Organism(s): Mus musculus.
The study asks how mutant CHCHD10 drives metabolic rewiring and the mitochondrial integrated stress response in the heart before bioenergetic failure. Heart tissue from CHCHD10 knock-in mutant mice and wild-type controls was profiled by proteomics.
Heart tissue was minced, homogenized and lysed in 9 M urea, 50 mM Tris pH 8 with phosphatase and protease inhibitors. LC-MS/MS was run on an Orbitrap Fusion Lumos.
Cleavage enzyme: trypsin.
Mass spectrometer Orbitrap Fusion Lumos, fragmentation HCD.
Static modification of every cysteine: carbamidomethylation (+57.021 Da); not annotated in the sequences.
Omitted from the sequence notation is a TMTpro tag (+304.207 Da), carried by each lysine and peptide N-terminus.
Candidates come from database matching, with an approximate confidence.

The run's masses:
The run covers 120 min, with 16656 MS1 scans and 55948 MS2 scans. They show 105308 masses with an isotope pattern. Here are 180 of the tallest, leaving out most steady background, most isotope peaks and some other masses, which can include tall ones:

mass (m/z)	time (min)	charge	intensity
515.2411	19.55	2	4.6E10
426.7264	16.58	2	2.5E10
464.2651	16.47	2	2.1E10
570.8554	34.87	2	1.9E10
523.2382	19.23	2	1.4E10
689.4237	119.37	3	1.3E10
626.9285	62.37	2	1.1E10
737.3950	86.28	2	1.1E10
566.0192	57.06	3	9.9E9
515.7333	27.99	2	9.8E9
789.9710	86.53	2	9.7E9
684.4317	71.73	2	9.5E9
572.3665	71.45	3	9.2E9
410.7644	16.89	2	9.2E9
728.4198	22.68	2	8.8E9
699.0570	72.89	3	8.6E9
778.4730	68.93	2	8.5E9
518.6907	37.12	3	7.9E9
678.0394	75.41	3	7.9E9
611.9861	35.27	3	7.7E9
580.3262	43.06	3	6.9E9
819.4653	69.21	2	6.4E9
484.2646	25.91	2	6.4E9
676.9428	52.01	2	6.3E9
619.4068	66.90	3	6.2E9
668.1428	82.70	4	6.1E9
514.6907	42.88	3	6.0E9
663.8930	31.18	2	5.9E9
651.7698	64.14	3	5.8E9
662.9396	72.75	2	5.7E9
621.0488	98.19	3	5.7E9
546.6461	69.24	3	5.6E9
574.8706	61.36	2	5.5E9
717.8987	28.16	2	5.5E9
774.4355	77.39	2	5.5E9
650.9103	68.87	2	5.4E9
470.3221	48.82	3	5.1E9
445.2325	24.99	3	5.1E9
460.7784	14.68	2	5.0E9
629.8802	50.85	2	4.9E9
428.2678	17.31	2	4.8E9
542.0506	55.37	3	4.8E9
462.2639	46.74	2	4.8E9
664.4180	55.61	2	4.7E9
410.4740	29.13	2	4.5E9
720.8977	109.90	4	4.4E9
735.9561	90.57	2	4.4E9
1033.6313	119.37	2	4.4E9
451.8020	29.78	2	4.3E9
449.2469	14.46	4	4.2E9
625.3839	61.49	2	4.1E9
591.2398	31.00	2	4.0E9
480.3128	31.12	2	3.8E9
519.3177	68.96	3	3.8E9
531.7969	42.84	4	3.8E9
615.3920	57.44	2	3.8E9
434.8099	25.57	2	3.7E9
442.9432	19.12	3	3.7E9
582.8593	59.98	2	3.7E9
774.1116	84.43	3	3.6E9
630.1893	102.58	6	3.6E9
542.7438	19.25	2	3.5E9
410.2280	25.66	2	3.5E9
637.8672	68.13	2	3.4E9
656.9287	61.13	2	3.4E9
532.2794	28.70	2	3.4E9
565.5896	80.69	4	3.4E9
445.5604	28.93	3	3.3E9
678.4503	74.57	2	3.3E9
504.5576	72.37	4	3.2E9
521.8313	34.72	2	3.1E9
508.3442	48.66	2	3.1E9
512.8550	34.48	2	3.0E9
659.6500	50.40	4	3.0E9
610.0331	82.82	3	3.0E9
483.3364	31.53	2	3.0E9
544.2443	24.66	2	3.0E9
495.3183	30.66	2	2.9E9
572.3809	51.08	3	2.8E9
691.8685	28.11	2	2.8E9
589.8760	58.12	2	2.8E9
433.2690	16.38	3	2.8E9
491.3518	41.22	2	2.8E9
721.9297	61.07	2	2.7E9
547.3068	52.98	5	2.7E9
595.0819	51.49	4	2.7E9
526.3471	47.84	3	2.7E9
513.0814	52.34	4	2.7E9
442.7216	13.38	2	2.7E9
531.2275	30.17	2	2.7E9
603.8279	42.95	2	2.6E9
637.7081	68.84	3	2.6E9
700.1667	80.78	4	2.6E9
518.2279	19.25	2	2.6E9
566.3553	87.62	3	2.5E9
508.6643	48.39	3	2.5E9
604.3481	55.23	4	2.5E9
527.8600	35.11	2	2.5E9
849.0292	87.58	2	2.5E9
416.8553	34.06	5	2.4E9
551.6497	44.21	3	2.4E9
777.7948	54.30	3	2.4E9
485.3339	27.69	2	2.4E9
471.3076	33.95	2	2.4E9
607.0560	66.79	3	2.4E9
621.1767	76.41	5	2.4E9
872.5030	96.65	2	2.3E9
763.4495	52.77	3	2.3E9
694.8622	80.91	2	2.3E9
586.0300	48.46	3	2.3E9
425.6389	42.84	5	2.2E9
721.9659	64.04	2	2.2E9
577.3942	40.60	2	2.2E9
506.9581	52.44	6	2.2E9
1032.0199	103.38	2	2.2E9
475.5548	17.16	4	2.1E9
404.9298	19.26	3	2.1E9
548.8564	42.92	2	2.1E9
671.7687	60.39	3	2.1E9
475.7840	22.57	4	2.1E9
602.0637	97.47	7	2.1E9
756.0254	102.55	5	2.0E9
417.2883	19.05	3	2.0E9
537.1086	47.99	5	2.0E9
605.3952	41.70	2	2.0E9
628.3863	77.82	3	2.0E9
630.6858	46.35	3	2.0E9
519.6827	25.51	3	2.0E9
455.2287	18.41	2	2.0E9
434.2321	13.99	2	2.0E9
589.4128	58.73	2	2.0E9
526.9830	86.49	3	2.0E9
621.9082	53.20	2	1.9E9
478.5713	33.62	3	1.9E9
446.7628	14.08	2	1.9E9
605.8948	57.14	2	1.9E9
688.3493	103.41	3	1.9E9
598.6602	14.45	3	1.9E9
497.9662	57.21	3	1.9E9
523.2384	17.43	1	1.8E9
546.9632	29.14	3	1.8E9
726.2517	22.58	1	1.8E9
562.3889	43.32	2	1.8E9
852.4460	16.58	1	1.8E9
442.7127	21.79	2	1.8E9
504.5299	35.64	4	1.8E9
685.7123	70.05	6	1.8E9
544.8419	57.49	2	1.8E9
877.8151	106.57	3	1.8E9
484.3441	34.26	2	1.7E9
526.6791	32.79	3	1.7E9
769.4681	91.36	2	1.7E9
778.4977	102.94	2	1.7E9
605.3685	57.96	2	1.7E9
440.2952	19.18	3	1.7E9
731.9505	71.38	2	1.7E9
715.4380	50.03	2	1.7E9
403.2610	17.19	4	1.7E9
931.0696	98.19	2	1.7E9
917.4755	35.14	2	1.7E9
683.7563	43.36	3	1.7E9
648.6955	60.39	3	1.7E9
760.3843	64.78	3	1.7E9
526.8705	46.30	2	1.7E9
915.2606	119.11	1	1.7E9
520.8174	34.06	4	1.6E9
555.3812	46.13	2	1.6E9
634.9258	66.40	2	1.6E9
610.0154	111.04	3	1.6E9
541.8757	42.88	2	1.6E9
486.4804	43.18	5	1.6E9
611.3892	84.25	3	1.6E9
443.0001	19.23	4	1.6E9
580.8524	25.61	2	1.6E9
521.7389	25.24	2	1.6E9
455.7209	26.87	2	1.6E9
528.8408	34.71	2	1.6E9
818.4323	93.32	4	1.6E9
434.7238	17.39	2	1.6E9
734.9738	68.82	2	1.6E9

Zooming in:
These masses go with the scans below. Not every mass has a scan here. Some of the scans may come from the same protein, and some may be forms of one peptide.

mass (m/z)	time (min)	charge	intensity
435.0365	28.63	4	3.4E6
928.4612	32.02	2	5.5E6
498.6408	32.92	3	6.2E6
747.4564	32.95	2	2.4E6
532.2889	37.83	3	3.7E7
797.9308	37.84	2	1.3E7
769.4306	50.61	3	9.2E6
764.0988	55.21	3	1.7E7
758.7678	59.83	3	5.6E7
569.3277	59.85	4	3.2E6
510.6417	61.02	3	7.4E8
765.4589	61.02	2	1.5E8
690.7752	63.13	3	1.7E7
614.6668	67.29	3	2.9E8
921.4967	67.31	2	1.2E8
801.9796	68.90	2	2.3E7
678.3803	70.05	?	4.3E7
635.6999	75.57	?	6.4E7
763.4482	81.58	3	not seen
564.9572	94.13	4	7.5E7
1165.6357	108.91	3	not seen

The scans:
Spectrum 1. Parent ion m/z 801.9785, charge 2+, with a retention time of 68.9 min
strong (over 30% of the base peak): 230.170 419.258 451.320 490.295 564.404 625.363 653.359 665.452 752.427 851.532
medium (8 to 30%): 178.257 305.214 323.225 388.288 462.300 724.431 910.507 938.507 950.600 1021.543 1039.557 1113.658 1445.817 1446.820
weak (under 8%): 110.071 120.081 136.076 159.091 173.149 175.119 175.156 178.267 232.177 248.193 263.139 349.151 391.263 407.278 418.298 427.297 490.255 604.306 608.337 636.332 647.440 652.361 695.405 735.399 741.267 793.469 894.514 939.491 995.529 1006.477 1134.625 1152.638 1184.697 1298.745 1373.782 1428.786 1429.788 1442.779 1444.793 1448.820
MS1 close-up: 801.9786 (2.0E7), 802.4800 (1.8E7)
Assignments: 451.320 -> y1 +K, 564.404 -> y2 +L, 665.452 -> y3 +T, 851.532 -> y4 +W, 950.600 -> y5 +V, 1113.658 -> y6 +Y, 1184.697 -> y7 +A, 419.258 -> b1 +N, 490.295 -> b2 +A, 653.359 -> b3 +Y, 752.427 -> b4 +V, 938.507 -> b5 +W, 1039.557 -> b6 +T, 1152.638 -> b7 +L, 647.440 -> y3-H2O, 636.332 -> b3-NH3, 735.399 -> b4-NH3, 1021.543 -> b6-H2O, 1134.625 -> b7-H2O, 391.263 -> a1, 462.300 -> a2, 625.363 -> a3, 724.431 -> a4, 910.507 -> a5, 793.469 -> precursor-NH3²⁺, 263.139 -> internal-YV, 136.076 -> Imm-Y, 159.091 -> Imm-W, 305.214 -> cleaved tag
Proposed peptide: NAYVWTLK
Certainty: 99%
Also possible: n/a
From: Actin-related protein 2/3 complex subunit 1B (Arpc1b, Q9WV32)

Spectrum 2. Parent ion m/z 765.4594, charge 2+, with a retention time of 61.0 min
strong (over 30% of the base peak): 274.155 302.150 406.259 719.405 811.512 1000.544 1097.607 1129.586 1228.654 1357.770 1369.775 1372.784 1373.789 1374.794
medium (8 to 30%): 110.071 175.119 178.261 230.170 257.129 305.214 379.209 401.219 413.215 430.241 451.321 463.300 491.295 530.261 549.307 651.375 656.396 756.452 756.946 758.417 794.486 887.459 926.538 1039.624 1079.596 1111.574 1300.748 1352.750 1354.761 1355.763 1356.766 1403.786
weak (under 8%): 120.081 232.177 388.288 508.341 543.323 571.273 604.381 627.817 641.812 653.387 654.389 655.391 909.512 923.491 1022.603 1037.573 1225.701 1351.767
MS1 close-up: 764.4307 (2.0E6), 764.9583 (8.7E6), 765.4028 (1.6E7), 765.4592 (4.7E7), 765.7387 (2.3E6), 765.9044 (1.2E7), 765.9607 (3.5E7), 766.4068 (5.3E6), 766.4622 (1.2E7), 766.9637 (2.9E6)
Assignments: 451.321 -> y1 +K, 811.512 -> y4 +GFR, 406.259 -> y4²⁺, 926.538 -> y5 +D, 1039.624 -> y6 +L, 491.295 -> b1 +W, 604.381 -> b2 +L, 719.405 -> b3 +D, 923.491 -> b5 +GF, 1079.596 -> b6 +R, 794.486 -> y4-NH3, 909.512 -> y5-NH3, 1022.603 -> y6-NH3, 758.417 -> b4-H2O, 463.300 -> a1, 756.452 -> precursor-H2O²⁺, 756.946 -> precursor-NH3²⁺, 120.081 -> Imm-F, 305.214 -> cleaved tag
Proposed peptide: WLDGFRK
Certainty: 98%
Also possible: n/a
From: Cytochrome b-c1 complex subunit 7 (Uqcrb, Q9D855)

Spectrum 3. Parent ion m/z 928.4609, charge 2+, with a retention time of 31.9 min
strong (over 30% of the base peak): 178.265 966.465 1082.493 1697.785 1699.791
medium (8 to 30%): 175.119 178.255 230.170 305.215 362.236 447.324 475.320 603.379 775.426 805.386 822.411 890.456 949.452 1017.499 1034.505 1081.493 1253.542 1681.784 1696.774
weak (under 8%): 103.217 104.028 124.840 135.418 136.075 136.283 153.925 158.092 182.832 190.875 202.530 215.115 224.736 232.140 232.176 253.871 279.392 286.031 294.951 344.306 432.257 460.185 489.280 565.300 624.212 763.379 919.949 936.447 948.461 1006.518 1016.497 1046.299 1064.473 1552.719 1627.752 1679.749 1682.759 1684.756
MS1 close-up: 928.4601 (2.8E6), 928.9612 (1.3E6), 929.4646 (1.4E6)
Assignments: 175.119 -> y1 +R, 232.140 -> y2 +G, 432.257 -> y4 +SI, 489.280 -> y5 +G, 822.411 -> y8 +P[Oxidation]GY, 966.465 -> y10 +GS, 1081.493 -> y11 +D, 1253.542 -> y13 +GD, 362.236 -> b1 +G, 475.320 -> b2 +L, 603.379 -> b3 +Q, 775.426 -> b5 +GD, 890.456 -> b6 +D, 1034.505 -> b8 +GS, 158.092 -> y1-NH3, 215.115 -> y2-NH3, 805.386 -> y8-NH3, 948.461 -> y10-H2O, 1064.473 -> y11-NH3, 1016.497 -> b8-H2O, 447.324 -> a2, 1006.518 -> a8, 919.949 -> precursor-NH3²⁺, 136.075 -> Imm-Y, 305.215 -> cleaved tag, 1017.499 -> b8-H2O+i, 1082.493 -> y11+i
Proposed peptide: GLQGDDGSP[Oxidation]GYGSIGR
Certainty: 70%
Also possible: n/a
From: Collagen alpha-6(VI) chain (Col6a6, Q8C6K9), if the peptide is right

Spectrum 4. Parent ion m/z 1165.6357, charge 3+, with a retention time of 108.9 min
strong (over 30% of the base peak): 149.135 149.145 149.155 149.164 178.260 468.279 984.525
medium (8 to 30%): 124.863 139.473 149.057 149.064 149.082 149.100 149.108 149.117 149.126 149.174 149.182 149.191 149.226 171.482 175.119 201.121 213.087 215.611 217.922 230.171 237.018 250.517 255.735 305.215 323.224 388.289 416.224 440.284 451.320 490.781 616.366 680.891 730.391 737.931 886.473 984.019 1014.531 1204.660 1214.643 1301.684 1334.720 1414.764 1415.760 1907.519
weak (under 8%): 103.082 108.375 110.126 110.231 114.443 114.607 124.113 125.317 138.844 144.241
Assignments: 175.119 -> y1 +R, 416.224 -> y4 +GPS, 730.391 -> y7 +TVN, 886.473 -> y9 +GV, 1014.531 -> y10 +Q, 1214.643 -> y12 +SL, 1301.684 -> y13 +S, 1414.764 -> y14 +L, 468.279 -> b1 +Y, 616.366 -> b5²⁺, 680.891 -> b6²⁺ +E, 984.019 -> b11²⁺, 440.284 -> a1, 305.215 -> cleaved tag, 984.525 -> b11²⁺+i, 1415.760 -> y14+i
Proposed peptide: YPSKFEIYSENILSSLQGVTVNGPSR via the M+1 peak
Certainty: 90%
Also possible: n/a
From: Collagen alpha-6(VI) chain (Col6a6, Q8C6K9)

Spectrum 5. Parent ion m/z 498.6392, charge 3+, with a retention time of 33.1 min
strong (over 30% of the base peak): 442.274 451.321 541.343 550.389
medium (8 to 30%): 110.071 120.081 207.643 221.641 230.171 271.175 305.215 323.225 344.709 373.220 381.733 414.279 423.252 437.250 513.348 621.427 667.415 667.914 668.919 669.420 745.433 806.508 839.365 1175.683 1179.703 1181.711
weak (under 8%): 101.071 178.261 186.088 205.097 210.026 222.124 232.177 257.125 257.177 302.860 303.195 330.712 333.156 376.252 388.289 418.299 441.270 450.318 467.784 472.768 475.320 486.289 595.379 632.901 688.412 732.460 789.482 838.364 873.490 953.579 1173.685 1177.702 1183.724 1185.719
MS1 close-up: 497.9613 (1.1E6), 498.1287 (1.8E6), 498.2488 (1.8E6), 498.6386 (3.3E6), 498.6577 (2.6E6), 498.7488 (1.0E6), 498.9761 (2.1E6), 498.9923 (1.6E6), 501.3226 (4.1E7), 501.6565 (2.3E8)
Assignments: 451.321 -> y1 +K, 550.389 -> y2 +V, 621.427 -> y3 +A, 806.508 -> y5 +GQ, 953.579 -> y6 +F, 442.274 -> b1 +H, 221.641 -> b1²⁺, 541.343 -> b2 +V, 271.175 -> b2²⁺, 688.412 -> b3 +F, 344.709 -> b3²⁺, 745.433 -> b4 +G, 373.220 -> b4²⁺, 873.490 -> b5 +Q, 437.250 -> b5²⁺, 472.768 -> b6²⁺ +A, 732.460 -> y4-NH3, 789.482 -> y5-NH3, 414.279 -> a1, 513.348 -> a2, 186.088 -> internal-GQ, 205.097 -> internal-FG, 257.125 -> internal-GQA, 333.156 -> internal-FGQ, 101.071 -> Imm-Q, 110.071 -> Imm-H, 120.081 -> Imm-F, 305.215 -> cleaved tag
Proposed peptide: HVFGQAVK
Certainty: 90%
Also possible: n/a
From: Coronin-1C (Coro1c, Q9WUM4)

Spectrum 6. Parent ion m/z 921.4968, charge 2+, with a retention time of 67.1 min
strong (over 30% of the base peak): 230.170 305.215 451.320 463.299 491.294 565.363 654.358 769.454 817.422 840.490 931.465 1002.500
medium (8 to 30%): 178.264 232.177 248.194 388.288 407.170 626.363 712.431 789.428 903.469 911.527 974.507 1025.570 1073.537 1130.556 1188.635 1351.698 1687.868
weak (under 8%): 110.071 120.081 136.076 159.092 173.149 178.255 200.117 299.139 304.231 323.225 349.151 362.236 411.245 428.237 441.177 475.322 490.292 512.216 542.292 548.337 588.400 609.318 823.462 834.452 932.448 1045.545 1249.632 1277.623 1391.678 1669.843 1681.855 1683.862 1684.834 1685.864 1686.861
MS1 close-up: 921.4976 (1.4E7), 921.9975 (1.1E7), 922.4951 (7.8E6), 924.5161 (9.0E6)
Assignments: 451.320 -> y1 +K, 565.363 -> y2 +N, 712.431 -> y3 +F, 769.454 -> y4 +G, 840.490 -> y5 +A, 911.527 -> y6 +A, 1025.570 -> y7 +N, 1188.635 -> y8 +Y, 1351.698 -> y9 +Y, 491.294 -> b1 +W, 654.358 -> b2 +Y, 817.422 -> b3 +Y, 931.465 -> b4 +N, 1002.500 -> b5 +A, 1073.537 -> b6 +A, 1130.556 -> b7 +G, 1277.623 -> b8 +F, 1391.678 -> b9 +N, 548.337 -> y2-NH3, 823.462 -> y5-NH3, 463.299 -> a1, 626.363 -> a2, 789.428 -> a3, 903.469 -> a4, 974.507 -> a5, 1045.545 -> a6, 1249.632 -> a8, 349.151 -> internal-YNA, 441.177 -> internal-YYN, 512.216 -> internal-YYNA, 120.081 -> Imm-F, 136.076 -> Imm-Y, 159.092 -> Imm-W, 305.215 -> cleaved tag
Proposed peptide: WYYNAAGFNK
Certainty: 99%
Also possible: n/a
From: Cytochrome b-c1 complex subunit 7 (Uqcrb, Q9D855)

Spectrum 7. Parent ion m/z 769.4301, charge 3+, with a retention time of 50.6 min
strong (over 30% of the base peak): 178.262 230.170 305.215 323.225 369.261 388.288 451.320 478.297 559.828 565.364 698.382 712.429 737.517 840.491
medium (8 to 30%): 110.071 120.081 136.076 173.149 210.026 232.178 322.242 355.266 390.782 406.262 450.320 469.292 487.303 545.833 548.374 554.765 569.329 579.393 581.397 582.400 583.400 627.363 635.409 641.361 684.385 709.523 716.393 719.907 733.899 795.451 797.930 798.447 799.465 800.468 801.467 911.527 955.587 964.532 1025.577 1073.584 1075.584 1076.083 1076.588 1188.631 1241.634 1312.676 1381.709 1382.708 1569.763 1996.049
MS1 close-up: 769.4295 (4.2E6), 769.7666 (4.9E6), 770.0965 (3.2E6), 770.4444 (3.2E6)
Compared with scan 6, this peptide measures about 464.29 Da heavier. The peaks in common include that scan's y1, y2, y3, y5, y6, y7 and y8. Shifted by that mass: that scan's b1 to 955.587 (b2 here).
Assignments: 451.320 -> y1 +K, 565.364 -> y2 +N, 712.429 -> y3 +F, 840.491 -> y5 +AG, 911.527 -> y6 +A, 1025.577 -> y7 +N, 1188.631 -> y8 +Y, 1569.763 -> y10 +W[Dioxidation]Y, 737.517 -> b1 +K, 369.261 -> b1²⁺, 955.587 -> b2 +W[Dioxidation], 478.297 -> b2²⁺, 559.828 -> b3²⁺ +Y, 641.361 -> b4²⁺ +Y, 698.382 -> b5²⁺ +N, 733.899 -> b6²⁺ +A, 797.930 -> b8²⁺ +AG, 469.292 -> b2-H2O²⁺, 709.523 -> a1, 120.081 -> Imm-F, 136.076 -> Imm-Y, 305.215 -> cleaved tag
Proposed peptide: KW[Dioxidation]YYNAAGFNK
Certainty: 90%
Also possible: n/a
From: Cytochrome b-c1 complex subunit 7 (Uqcrb, Q9D855)

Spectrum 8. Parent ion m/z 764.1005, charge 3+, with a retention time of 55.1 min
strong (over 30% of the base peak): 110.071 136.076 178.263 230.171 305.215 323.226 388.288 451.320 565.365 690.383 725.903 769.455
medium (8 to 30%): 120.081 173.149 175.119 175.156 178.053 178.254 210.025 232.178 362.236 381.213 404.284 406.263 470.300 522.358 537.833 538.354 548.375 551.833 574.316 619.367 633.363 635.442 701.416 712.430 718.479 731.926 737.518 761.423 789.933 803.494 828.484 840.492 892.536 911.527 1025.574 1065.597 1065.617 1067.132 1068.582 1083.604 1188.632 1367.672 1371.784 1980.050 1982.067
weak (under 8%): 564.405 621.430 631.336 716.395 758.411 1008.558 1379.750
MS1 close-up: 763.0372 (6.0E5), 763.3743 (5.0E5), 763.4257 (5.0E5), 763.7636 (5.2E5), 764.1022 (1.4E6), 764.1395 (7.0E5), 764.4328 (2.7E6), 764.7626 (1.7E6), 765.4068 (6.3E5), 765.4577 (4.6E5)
Against scan 7, this peptide measures about 15.99 Da lighter. The peaks in common include that scan's b1, y1, y2, y3, y5, y6, y7 and y8. Moved by the same mass, divided by the ion's charge: that scan's b2²⁺ to 470.300, b3²⁺ to 551.833, b4²⁺ to 633.363, b5²⁺ to 690.383, b6²⁺ to 725.903.
Assignments: 451.320 -> y1 +K, 565.365 -> y2 +N, 712.430 -> y3 +F, 769.455 -> y4 +G, 840.492 -> y5 +A, 911.527 -> y6 +A, 1025.574 -> y7 +N, 1188.632 -> y8 +Y, 737.518 -> b1 +K, 470.300 -> b2²⁺ +W[Oxidation], 551.833 -> b3²⁺ +Y, 633.363 -> b4²⁺ +Y, 1379.750 -> b5 +N, 690.383 -> b5²⁺, 725.903 -> b6²⁺ +A, 761.423 -> b7²⁺ +A, 789.933 -> b8²⁺ +G, 120.081 -> Imm-F, 136.076 -> Imm-Y, 305.215 -> cleaved tag
Proposed peptide: KW[Oxidation]YYNAAGFNK
Certainty: 75%
Also possible: n/a
From: Cytochrome b-c1 complex subunit 7 (Uqcrb, Q9D855), if the peptide is right

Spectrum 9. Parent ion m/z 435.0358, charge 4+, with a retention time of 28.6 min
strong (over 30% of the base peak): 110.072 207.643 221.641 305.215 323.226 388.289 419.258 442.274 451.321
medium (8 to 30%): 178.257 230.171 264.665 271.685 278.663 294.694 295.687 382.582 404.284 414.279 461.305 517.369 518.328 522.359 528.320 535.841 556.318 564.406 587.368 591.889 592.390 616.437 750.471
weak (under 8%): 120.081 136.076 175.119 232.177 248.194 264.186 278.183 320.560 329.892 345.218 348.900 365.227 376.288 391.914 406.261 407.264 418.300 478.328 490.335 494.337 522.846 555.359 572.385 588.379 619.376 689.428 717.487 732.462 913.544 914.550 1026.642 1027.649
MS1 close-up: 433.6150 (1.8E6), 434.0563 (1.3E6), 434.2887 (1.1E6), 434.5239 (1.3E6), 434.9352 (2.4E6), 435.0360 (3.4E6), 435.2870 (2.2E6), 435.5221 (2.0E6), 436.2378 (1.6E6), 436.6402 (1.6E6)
Assignments: 451.321 -> y1 +K, 564.406 -> y2 +L, 750.471 -> y4 +GE, 591.889 -> y5²⁺ +K, 442.274 -> b1 +H, 221.641 -> b1²⁺, 555.359 -> b2 +L, 278.183 -> b2²⁺, 494.337 -> b3²⁺ +K, 329.892 -> b3³⁺, 522.846 -> b4²⁺ +G, 348.900 -> b4³⁺, 587.368 -> b5²⁺ +E, 391.914 -> b5³⁺, 732.462 -> y4-H2O, 1027.649 -> b4-NH3, 414.279 -> a1, 490.335 -> internal-KG, 619.376 -> internal-KGE, 110.072 -> Imm-H, 305.215 -> cleaved tag, 592.390 -> y5²⁺+i
Proposed peptide: HLKGELK
Certainty: 99%
Also possible: n/a
From: Homer protein homolog 2 (Homer2, Q9QWW1)

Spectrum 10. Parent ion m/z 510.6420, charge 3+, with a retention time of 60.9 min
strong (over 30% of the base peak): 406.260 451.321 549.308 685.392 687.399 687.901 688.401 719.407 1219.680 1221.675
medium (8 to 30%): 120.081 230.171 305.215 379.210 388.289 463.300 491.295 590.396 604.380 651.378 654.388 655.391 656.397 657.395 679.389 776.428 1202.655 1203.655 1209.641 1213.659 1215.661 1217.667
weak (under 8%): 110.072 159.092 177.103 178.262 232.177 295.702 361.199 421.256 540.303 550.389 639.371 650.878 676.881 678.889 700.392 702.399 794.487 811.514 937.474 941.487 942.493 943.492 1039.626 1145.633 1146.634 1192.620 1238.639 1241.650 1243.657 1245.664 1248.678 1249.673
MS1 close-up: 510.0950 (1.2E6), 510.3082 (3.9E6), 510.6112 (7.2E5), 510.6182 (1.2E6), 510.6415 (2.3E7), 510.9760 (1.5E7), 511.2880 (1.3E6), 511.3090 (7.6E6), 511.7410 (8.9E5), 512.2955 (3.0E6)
The same neutral mass as scan 2, at another charge and at about the same time. The peaks in common include that scan's b1, b2, b3, y1, y4, y4²⁺ and y6.
Assignments: 451.321 -> y1 +K, 811.514 -> y4 +GFR, 406.260 -> y4²⁺, 1039.626 -> y6 +LD, 491.295 -> b1 +W, 604.380 -> b2 +L, 719.407 -> b3 +D, 776.428 -> b4 +G, 540.303 -> b6²⁺ +FR, 590.396 -> y2-NH3, 295.702 -> y2-NH3²⁺, 794.487 -> y4-NH3, 463.300 -> a1, 361.199 -> internal-GFR, 120.081 -> Imm-F, 159.092 -> Imm-W, 305.215 -> cleaved tag
Proposed peptide: WLDGFRK
Certainty: 99%
Also possible: n/a
From: Cytochrome b-c1 complex subunit 7 (Uqcrb, Q9D855)

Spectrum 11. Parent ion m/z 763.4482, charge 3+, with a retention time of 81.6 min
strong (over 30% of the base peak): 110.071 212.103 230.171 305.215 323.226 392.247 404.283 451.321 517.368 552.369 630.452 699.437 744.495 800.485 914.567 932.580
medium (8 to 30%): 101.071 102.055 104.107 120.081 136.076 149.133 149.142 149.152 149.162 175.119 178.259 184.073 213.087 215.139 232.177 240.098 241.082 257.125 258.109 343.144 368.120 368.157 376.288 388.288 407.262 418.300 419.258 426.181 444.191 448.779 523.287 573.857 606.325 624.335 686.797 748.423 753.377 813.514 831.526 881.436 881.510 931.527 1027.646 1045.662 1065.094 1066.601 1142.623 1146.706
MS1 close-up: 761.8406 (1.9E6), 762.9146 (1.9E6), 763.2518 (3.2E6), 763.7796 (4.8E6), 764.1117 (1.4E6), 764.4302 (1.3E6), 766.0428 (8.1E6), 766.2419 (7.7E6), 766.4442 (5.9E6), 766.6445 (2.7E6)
Assignments: 451.321 -> y1 +K, 552.369 -> y2 +T, 699.437 -> y3 +F, 800.485 -> y4 +T, 931.527 -> y5 +M, 523.287 -> y6²⁺ +N, 1142.623 -> y7 +P, 404.283 -> b1 +V, 517.368 -> b2 +I, 630.452 -> b3 +I, 744.495 -> b4 +N, 831.526 -> b5 +S, 932.580 -> b6 +T, 1045.662 -> b7 +I, 1146.706 -> b8 +T, 813.514 -> b5-H2O, 914.567 -> b6-H2O, 1027.646 -> b7-H2O, 376.288 -> a1, 212.103 -> internal-PN, 215.139 -> internal-TI, 343.144 -> internal-PNM, 444.191 -> internal-TPNM, 120.081 -> Imm-F, 305.215 -> cleaved tag
Proposed peptide: VIINSTITPNMTFTK
Certainty: 99%
Also possible: n/a
From: Homer protein homolog 2 (Homer2, Q9QWW1)

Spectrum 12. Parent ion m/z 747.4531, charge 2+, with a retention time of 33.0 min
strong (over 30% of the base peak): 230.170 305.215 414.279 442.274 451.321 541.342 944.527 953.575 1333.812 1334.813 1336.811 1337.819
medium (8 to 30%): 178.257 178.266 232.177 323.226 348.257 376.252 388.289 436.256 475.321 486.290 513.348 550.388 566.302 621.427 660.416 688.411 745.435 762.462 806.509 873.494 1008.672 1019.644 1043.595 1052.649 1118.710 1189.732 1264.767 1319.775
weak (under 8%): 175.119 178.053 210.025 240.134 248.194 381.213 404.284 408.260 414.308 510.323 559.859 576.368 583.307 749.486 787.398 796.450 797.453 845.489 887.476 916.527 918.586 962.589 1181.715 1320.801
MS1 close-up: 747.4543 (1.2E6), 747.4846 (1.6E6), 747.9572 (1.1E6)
The same neutral mass as scan 5, in a different charge state and at about the same time. Shared peaks include scan 5's b3, b4, b5, y1, y2, y3, y5 and y6.
Assignments: 451.321 -> y1 +K, 550.388 -> y2 +V, 621.427 -> y3 +A, 749.486 -> y4 +Q, 806.509 -> y5 +G, 953.575 -> y6 +F, 1052.649 -> y7 +V, 442.274 -> b1 +H, 541.342 -> b2 +V, 688.411 -> b3 +F, 745.435 -> b4 +G, 873.494 -> b5 +Q, 944.527 -> b6 +A, 1043.595 -> b7 +V, 414.279 -> a1, 513.348 -> a2, 660.416 -> a3, 305.215 -> cleaved tag
Proposed peptide: HVFGQAVK
Certainty: 90%
Also possible: n/a
From: Coronin-1C (Coro1c, Q9WUM4)

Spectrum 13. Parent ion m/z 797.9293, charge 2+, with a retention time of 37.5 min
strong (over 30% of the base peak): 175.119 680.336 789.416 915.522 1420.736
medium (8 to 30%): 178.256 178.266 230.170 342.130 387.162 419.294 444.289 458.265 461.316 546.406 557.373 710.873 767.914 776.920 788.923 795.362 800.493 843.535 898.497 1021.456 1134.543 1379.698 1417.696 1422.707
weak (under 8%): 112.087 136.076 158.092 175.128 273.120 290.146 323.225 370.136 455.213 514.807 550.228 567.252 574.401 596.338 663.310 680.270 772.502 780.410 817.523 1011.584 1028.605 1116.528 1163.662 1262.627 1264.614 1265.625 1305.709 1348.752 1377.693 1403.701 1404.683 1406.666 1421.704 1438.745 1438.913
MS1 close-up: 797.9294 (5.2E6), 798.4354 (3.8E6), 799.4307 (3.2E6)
Assignments: 175.119 -> y1 +R, 290.146 -> y2 +D, 567.252 -> y4 +YN, 680.336 -> y5 +L, 795.362 -> y6 +D, 1021.456 -> y8 +PE, 1134.543 -> y9 +L, 461.316 -> b1 +R, 574.401 -> b2 +L, 800.493 -> b4 +PE, 915.522 -> b5 +D, 458.265 -> b5²⁺, 1028.605 -> b6 +L, 514.807 -> b6²⁺, 596.338 -> b7²⁺ +Y, 1305.709 -> b8 +N, 1420.736 -> b9 +D, 710.873 -> b9²⁺, 158.092 -> y1-NH3, 273.120 -> y2-NH3, 387.162 -> y3-NH3, 550.228 -> y4-NH3, 663.310 -> y5-NH3, 1116.528 -> y9-H2O, 557.373 -> b2-NH3, 898.497 -> b5-NH3, 1011.584 -> b6-NH3, 1403.701 -> b9-NH3, 546.406 -> a2, 772.502 -> a4, 788.923 -> precursor-H2O²⁺, 789.416 -> precursor-NH3²⁺, 342.130 -> internal-PED, 455.213 -> internal-LPED, 112.087 -> Imm-R-NH3, 136.076 -> Imm-Y
Proposed peptide: RLPEDLYNDR
Certainty: 99%
Also possible: n/a
From: Cytochrome b-c1 complex subunit 7 (Uqcrb, Q9D855)

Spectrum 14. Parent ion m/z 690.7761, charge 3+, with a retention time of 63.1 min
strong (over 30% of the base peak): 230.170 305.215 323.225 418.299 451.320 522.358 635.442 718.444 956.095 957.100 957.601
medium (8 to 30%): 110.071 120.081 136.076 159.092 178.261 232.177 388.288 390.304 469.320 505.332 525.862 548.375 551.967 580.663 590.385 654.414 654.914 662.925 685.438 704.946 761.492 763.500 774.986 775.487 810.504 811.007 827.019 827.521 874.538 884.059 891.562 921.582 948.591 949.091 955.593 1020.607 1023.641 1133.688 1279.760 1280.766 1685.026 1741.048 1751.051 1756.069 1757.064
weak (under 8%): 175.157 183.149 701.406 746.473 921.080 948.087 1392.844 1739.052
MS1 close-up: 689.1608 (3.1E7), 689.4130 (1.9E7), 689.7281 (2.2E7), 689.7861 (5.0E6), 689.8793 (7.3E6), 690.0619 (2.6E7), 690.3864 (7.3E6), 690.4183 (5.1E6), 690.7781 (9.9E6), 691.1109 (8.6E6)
Assignments: 451.320 -> y1 +K, 522.358 -> y2 +A, 635.442 -> y3 +L, 763.500 -> y4 +Q, 891.562 -> y5 +Q, 1020.607 -> y6 +E, 1133.688 -> y7 +L, 827.019 -> y9²⁺ +SK, 418.299 -> b1 +I, 505.332 -> b2 +S, 469.320 -> b3²⁺ +K, 525.862 -> b4²⁺ +L, 590.385 -> b5²⁺ +E, 654.414 -> b6²⁺ +Q, 718.444 -> b7²⁺ +Q, 774.986 -> b8²⁺ +L, 810.504 -> b9²⁺ +A, 746.473 -> y4-NH3, 874.538 -> y5-NH3, 390.304 -> a1, 305.215 -> cleaved tag, 654.914 -> b6²⁺+i, 775.487 -> b8²⁺+i, 811.007 -> b9²⁺+i, 827.521 -> y9²⁺+i
Proposed peptide: ISKLEQQLAK
Certainty: 99%
Also possible: n/a
From: Coronin-1C (Coro1c, Q9WUM4)

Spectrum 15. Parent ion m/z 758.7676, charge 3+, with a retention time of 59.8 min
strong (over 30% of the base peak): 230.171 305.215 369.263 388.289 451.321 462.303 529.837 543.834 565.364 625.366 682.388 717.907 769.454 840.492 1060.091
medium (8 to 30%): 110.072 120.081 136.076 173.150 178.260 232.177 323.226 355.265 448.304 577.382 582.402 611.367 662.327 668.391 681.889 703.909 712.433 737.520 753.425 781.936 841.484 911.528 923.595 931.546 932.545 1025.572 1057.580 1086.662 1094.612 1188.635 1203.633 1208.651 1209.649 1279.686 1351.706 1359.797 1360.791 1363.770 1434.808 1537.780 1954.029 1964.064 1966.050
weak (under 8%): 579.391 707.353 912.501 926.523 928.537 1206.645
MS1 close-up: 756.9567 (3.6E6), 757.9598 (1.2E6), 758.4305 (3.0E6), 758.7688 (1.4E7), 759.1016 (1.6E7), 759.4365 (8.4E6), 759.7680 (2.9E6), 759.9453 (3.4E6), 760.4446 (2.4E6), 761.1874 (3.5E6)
Against scan 7, this peptide measures about 31.99 Da lighter. Recurring here: that scan's b1²⁺, y1, y2, y3, y5, y6, y7 and y8. Shifted by that mass, divided by the ion's charge: scan 7's b2 to 923.595, b2²⁺ to 462.303, b3²⁺ to 543.834, b4²⁺ to 625.366, b5²⁺ to 682.388.
Assignments: 451.321 -> y1 +K, 565.364 -> y2 +N, 712.433 -> y3 +F, 769.454 -> y4 +G, 840.492 -> y5 +A, 911.528 -> y6 +A, 1025.572 -> y7 +N, 1188.635 -> y8 +Y, 1351.706 -> y9 +Y, 1537.780 -> y10 +W, 737.520 -> b1 +K, 369.263 -> b1²⁺, 923.595 -> b2 +W, 462.303 -> b2²⁺, 1086.662 -> b3 +Y, 543.834 -> b3²⁺, 625.366 -> b4²⁺ +Y, 1363.770 -> b5 +N, 682.388 -> b5²⁺, 1434.808 -> b6 +A, 717.907 -> b6²⁺, 753.425 -> b7²⁺ +A, 781.936 -> b8²⁺ +G, 120.081 -> Imm-F, 136.076 -> Imm-Y, 305.215 -> cleaved tag
Proposed peptide: KWYYNAAGFNK
Certainty: 99%
Also possible: n/a
From: Cytochrome b-c1 complex subunit 7 (Uqcrb, Q9D855)

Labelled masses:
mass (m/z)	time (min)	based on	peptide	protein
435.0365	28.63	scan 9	HLKGELK	Homer2
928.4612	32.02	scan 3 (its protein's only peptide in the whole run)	GLQGDDGSP[Oxidation]GYGSIGR (uncertain)	Col6a6, if the peptide is right (rests on one peptide)
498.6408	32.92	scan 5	HVFGQAVK	Coro1c
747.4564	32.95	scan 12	HVFGQAVK	Coro1c
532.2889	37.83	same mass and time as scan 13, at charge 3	RLPEDLYNDR	Uqcrb
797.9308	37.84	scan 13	RLPEDLYNDR	Uqcrb
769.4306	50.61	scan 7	KW[Dioxidation]YYNAAGFNK	Uqcrb
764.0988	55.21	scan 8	KW[Oxidation]YYNAAGFNK (uncertain)	Uqcrb, if the peptide is right
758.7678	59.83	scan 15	KWYYNAAGFNK	Uqcrb
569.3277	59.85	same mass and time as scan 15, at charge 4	KWYYNAAGFNK	Uqcrb
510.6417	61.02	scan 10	WLDGFRK	Uqcrb
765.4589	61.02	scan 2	WLDGFRK	Uqcrb
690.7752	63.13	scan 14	ISKLEQQLAK	Coro1c
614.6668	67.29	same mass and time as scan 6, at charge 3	WYYNAAGFNK	Uqcrb
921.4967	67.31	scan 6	WYYNAAGFNK	Uqcrb
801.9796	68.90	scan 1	NAYVWTLK	Arpc1b
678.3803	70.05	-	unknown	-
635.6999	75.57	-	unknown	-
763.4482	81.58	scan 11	VIINSTITPNMTFTK	Homer2
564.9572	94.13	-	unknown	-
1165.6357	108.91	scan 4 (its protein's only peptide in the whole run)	YPSKFEIYSENILSSLQGVTVNGPSR via the M+1 peak	Col6a6 (rests on one peptide)

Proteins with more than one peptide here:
- Scans 2, 6, 7, 10, 13 and 15: 4 peptides of Cytochrome b-c1 complex subunit 7 (Uqcrb, Q9D855). These scans cover residues 13-29 and 50-59 of its 111 residues. Scan 8 may belong here too.
- Scans 5, 12 and 14: 2 peptides of Coronin-1C (Coro1c, Q9WUM4). These scans cover residues 12-19 and 462-471 of its 474 residues.
- Scans 9 and 11: 2 peptides of Homer protein homolog 2 (Homer2, Q9QWW1). These scans cover residues 55-69 and 321-327 of its 354 residues.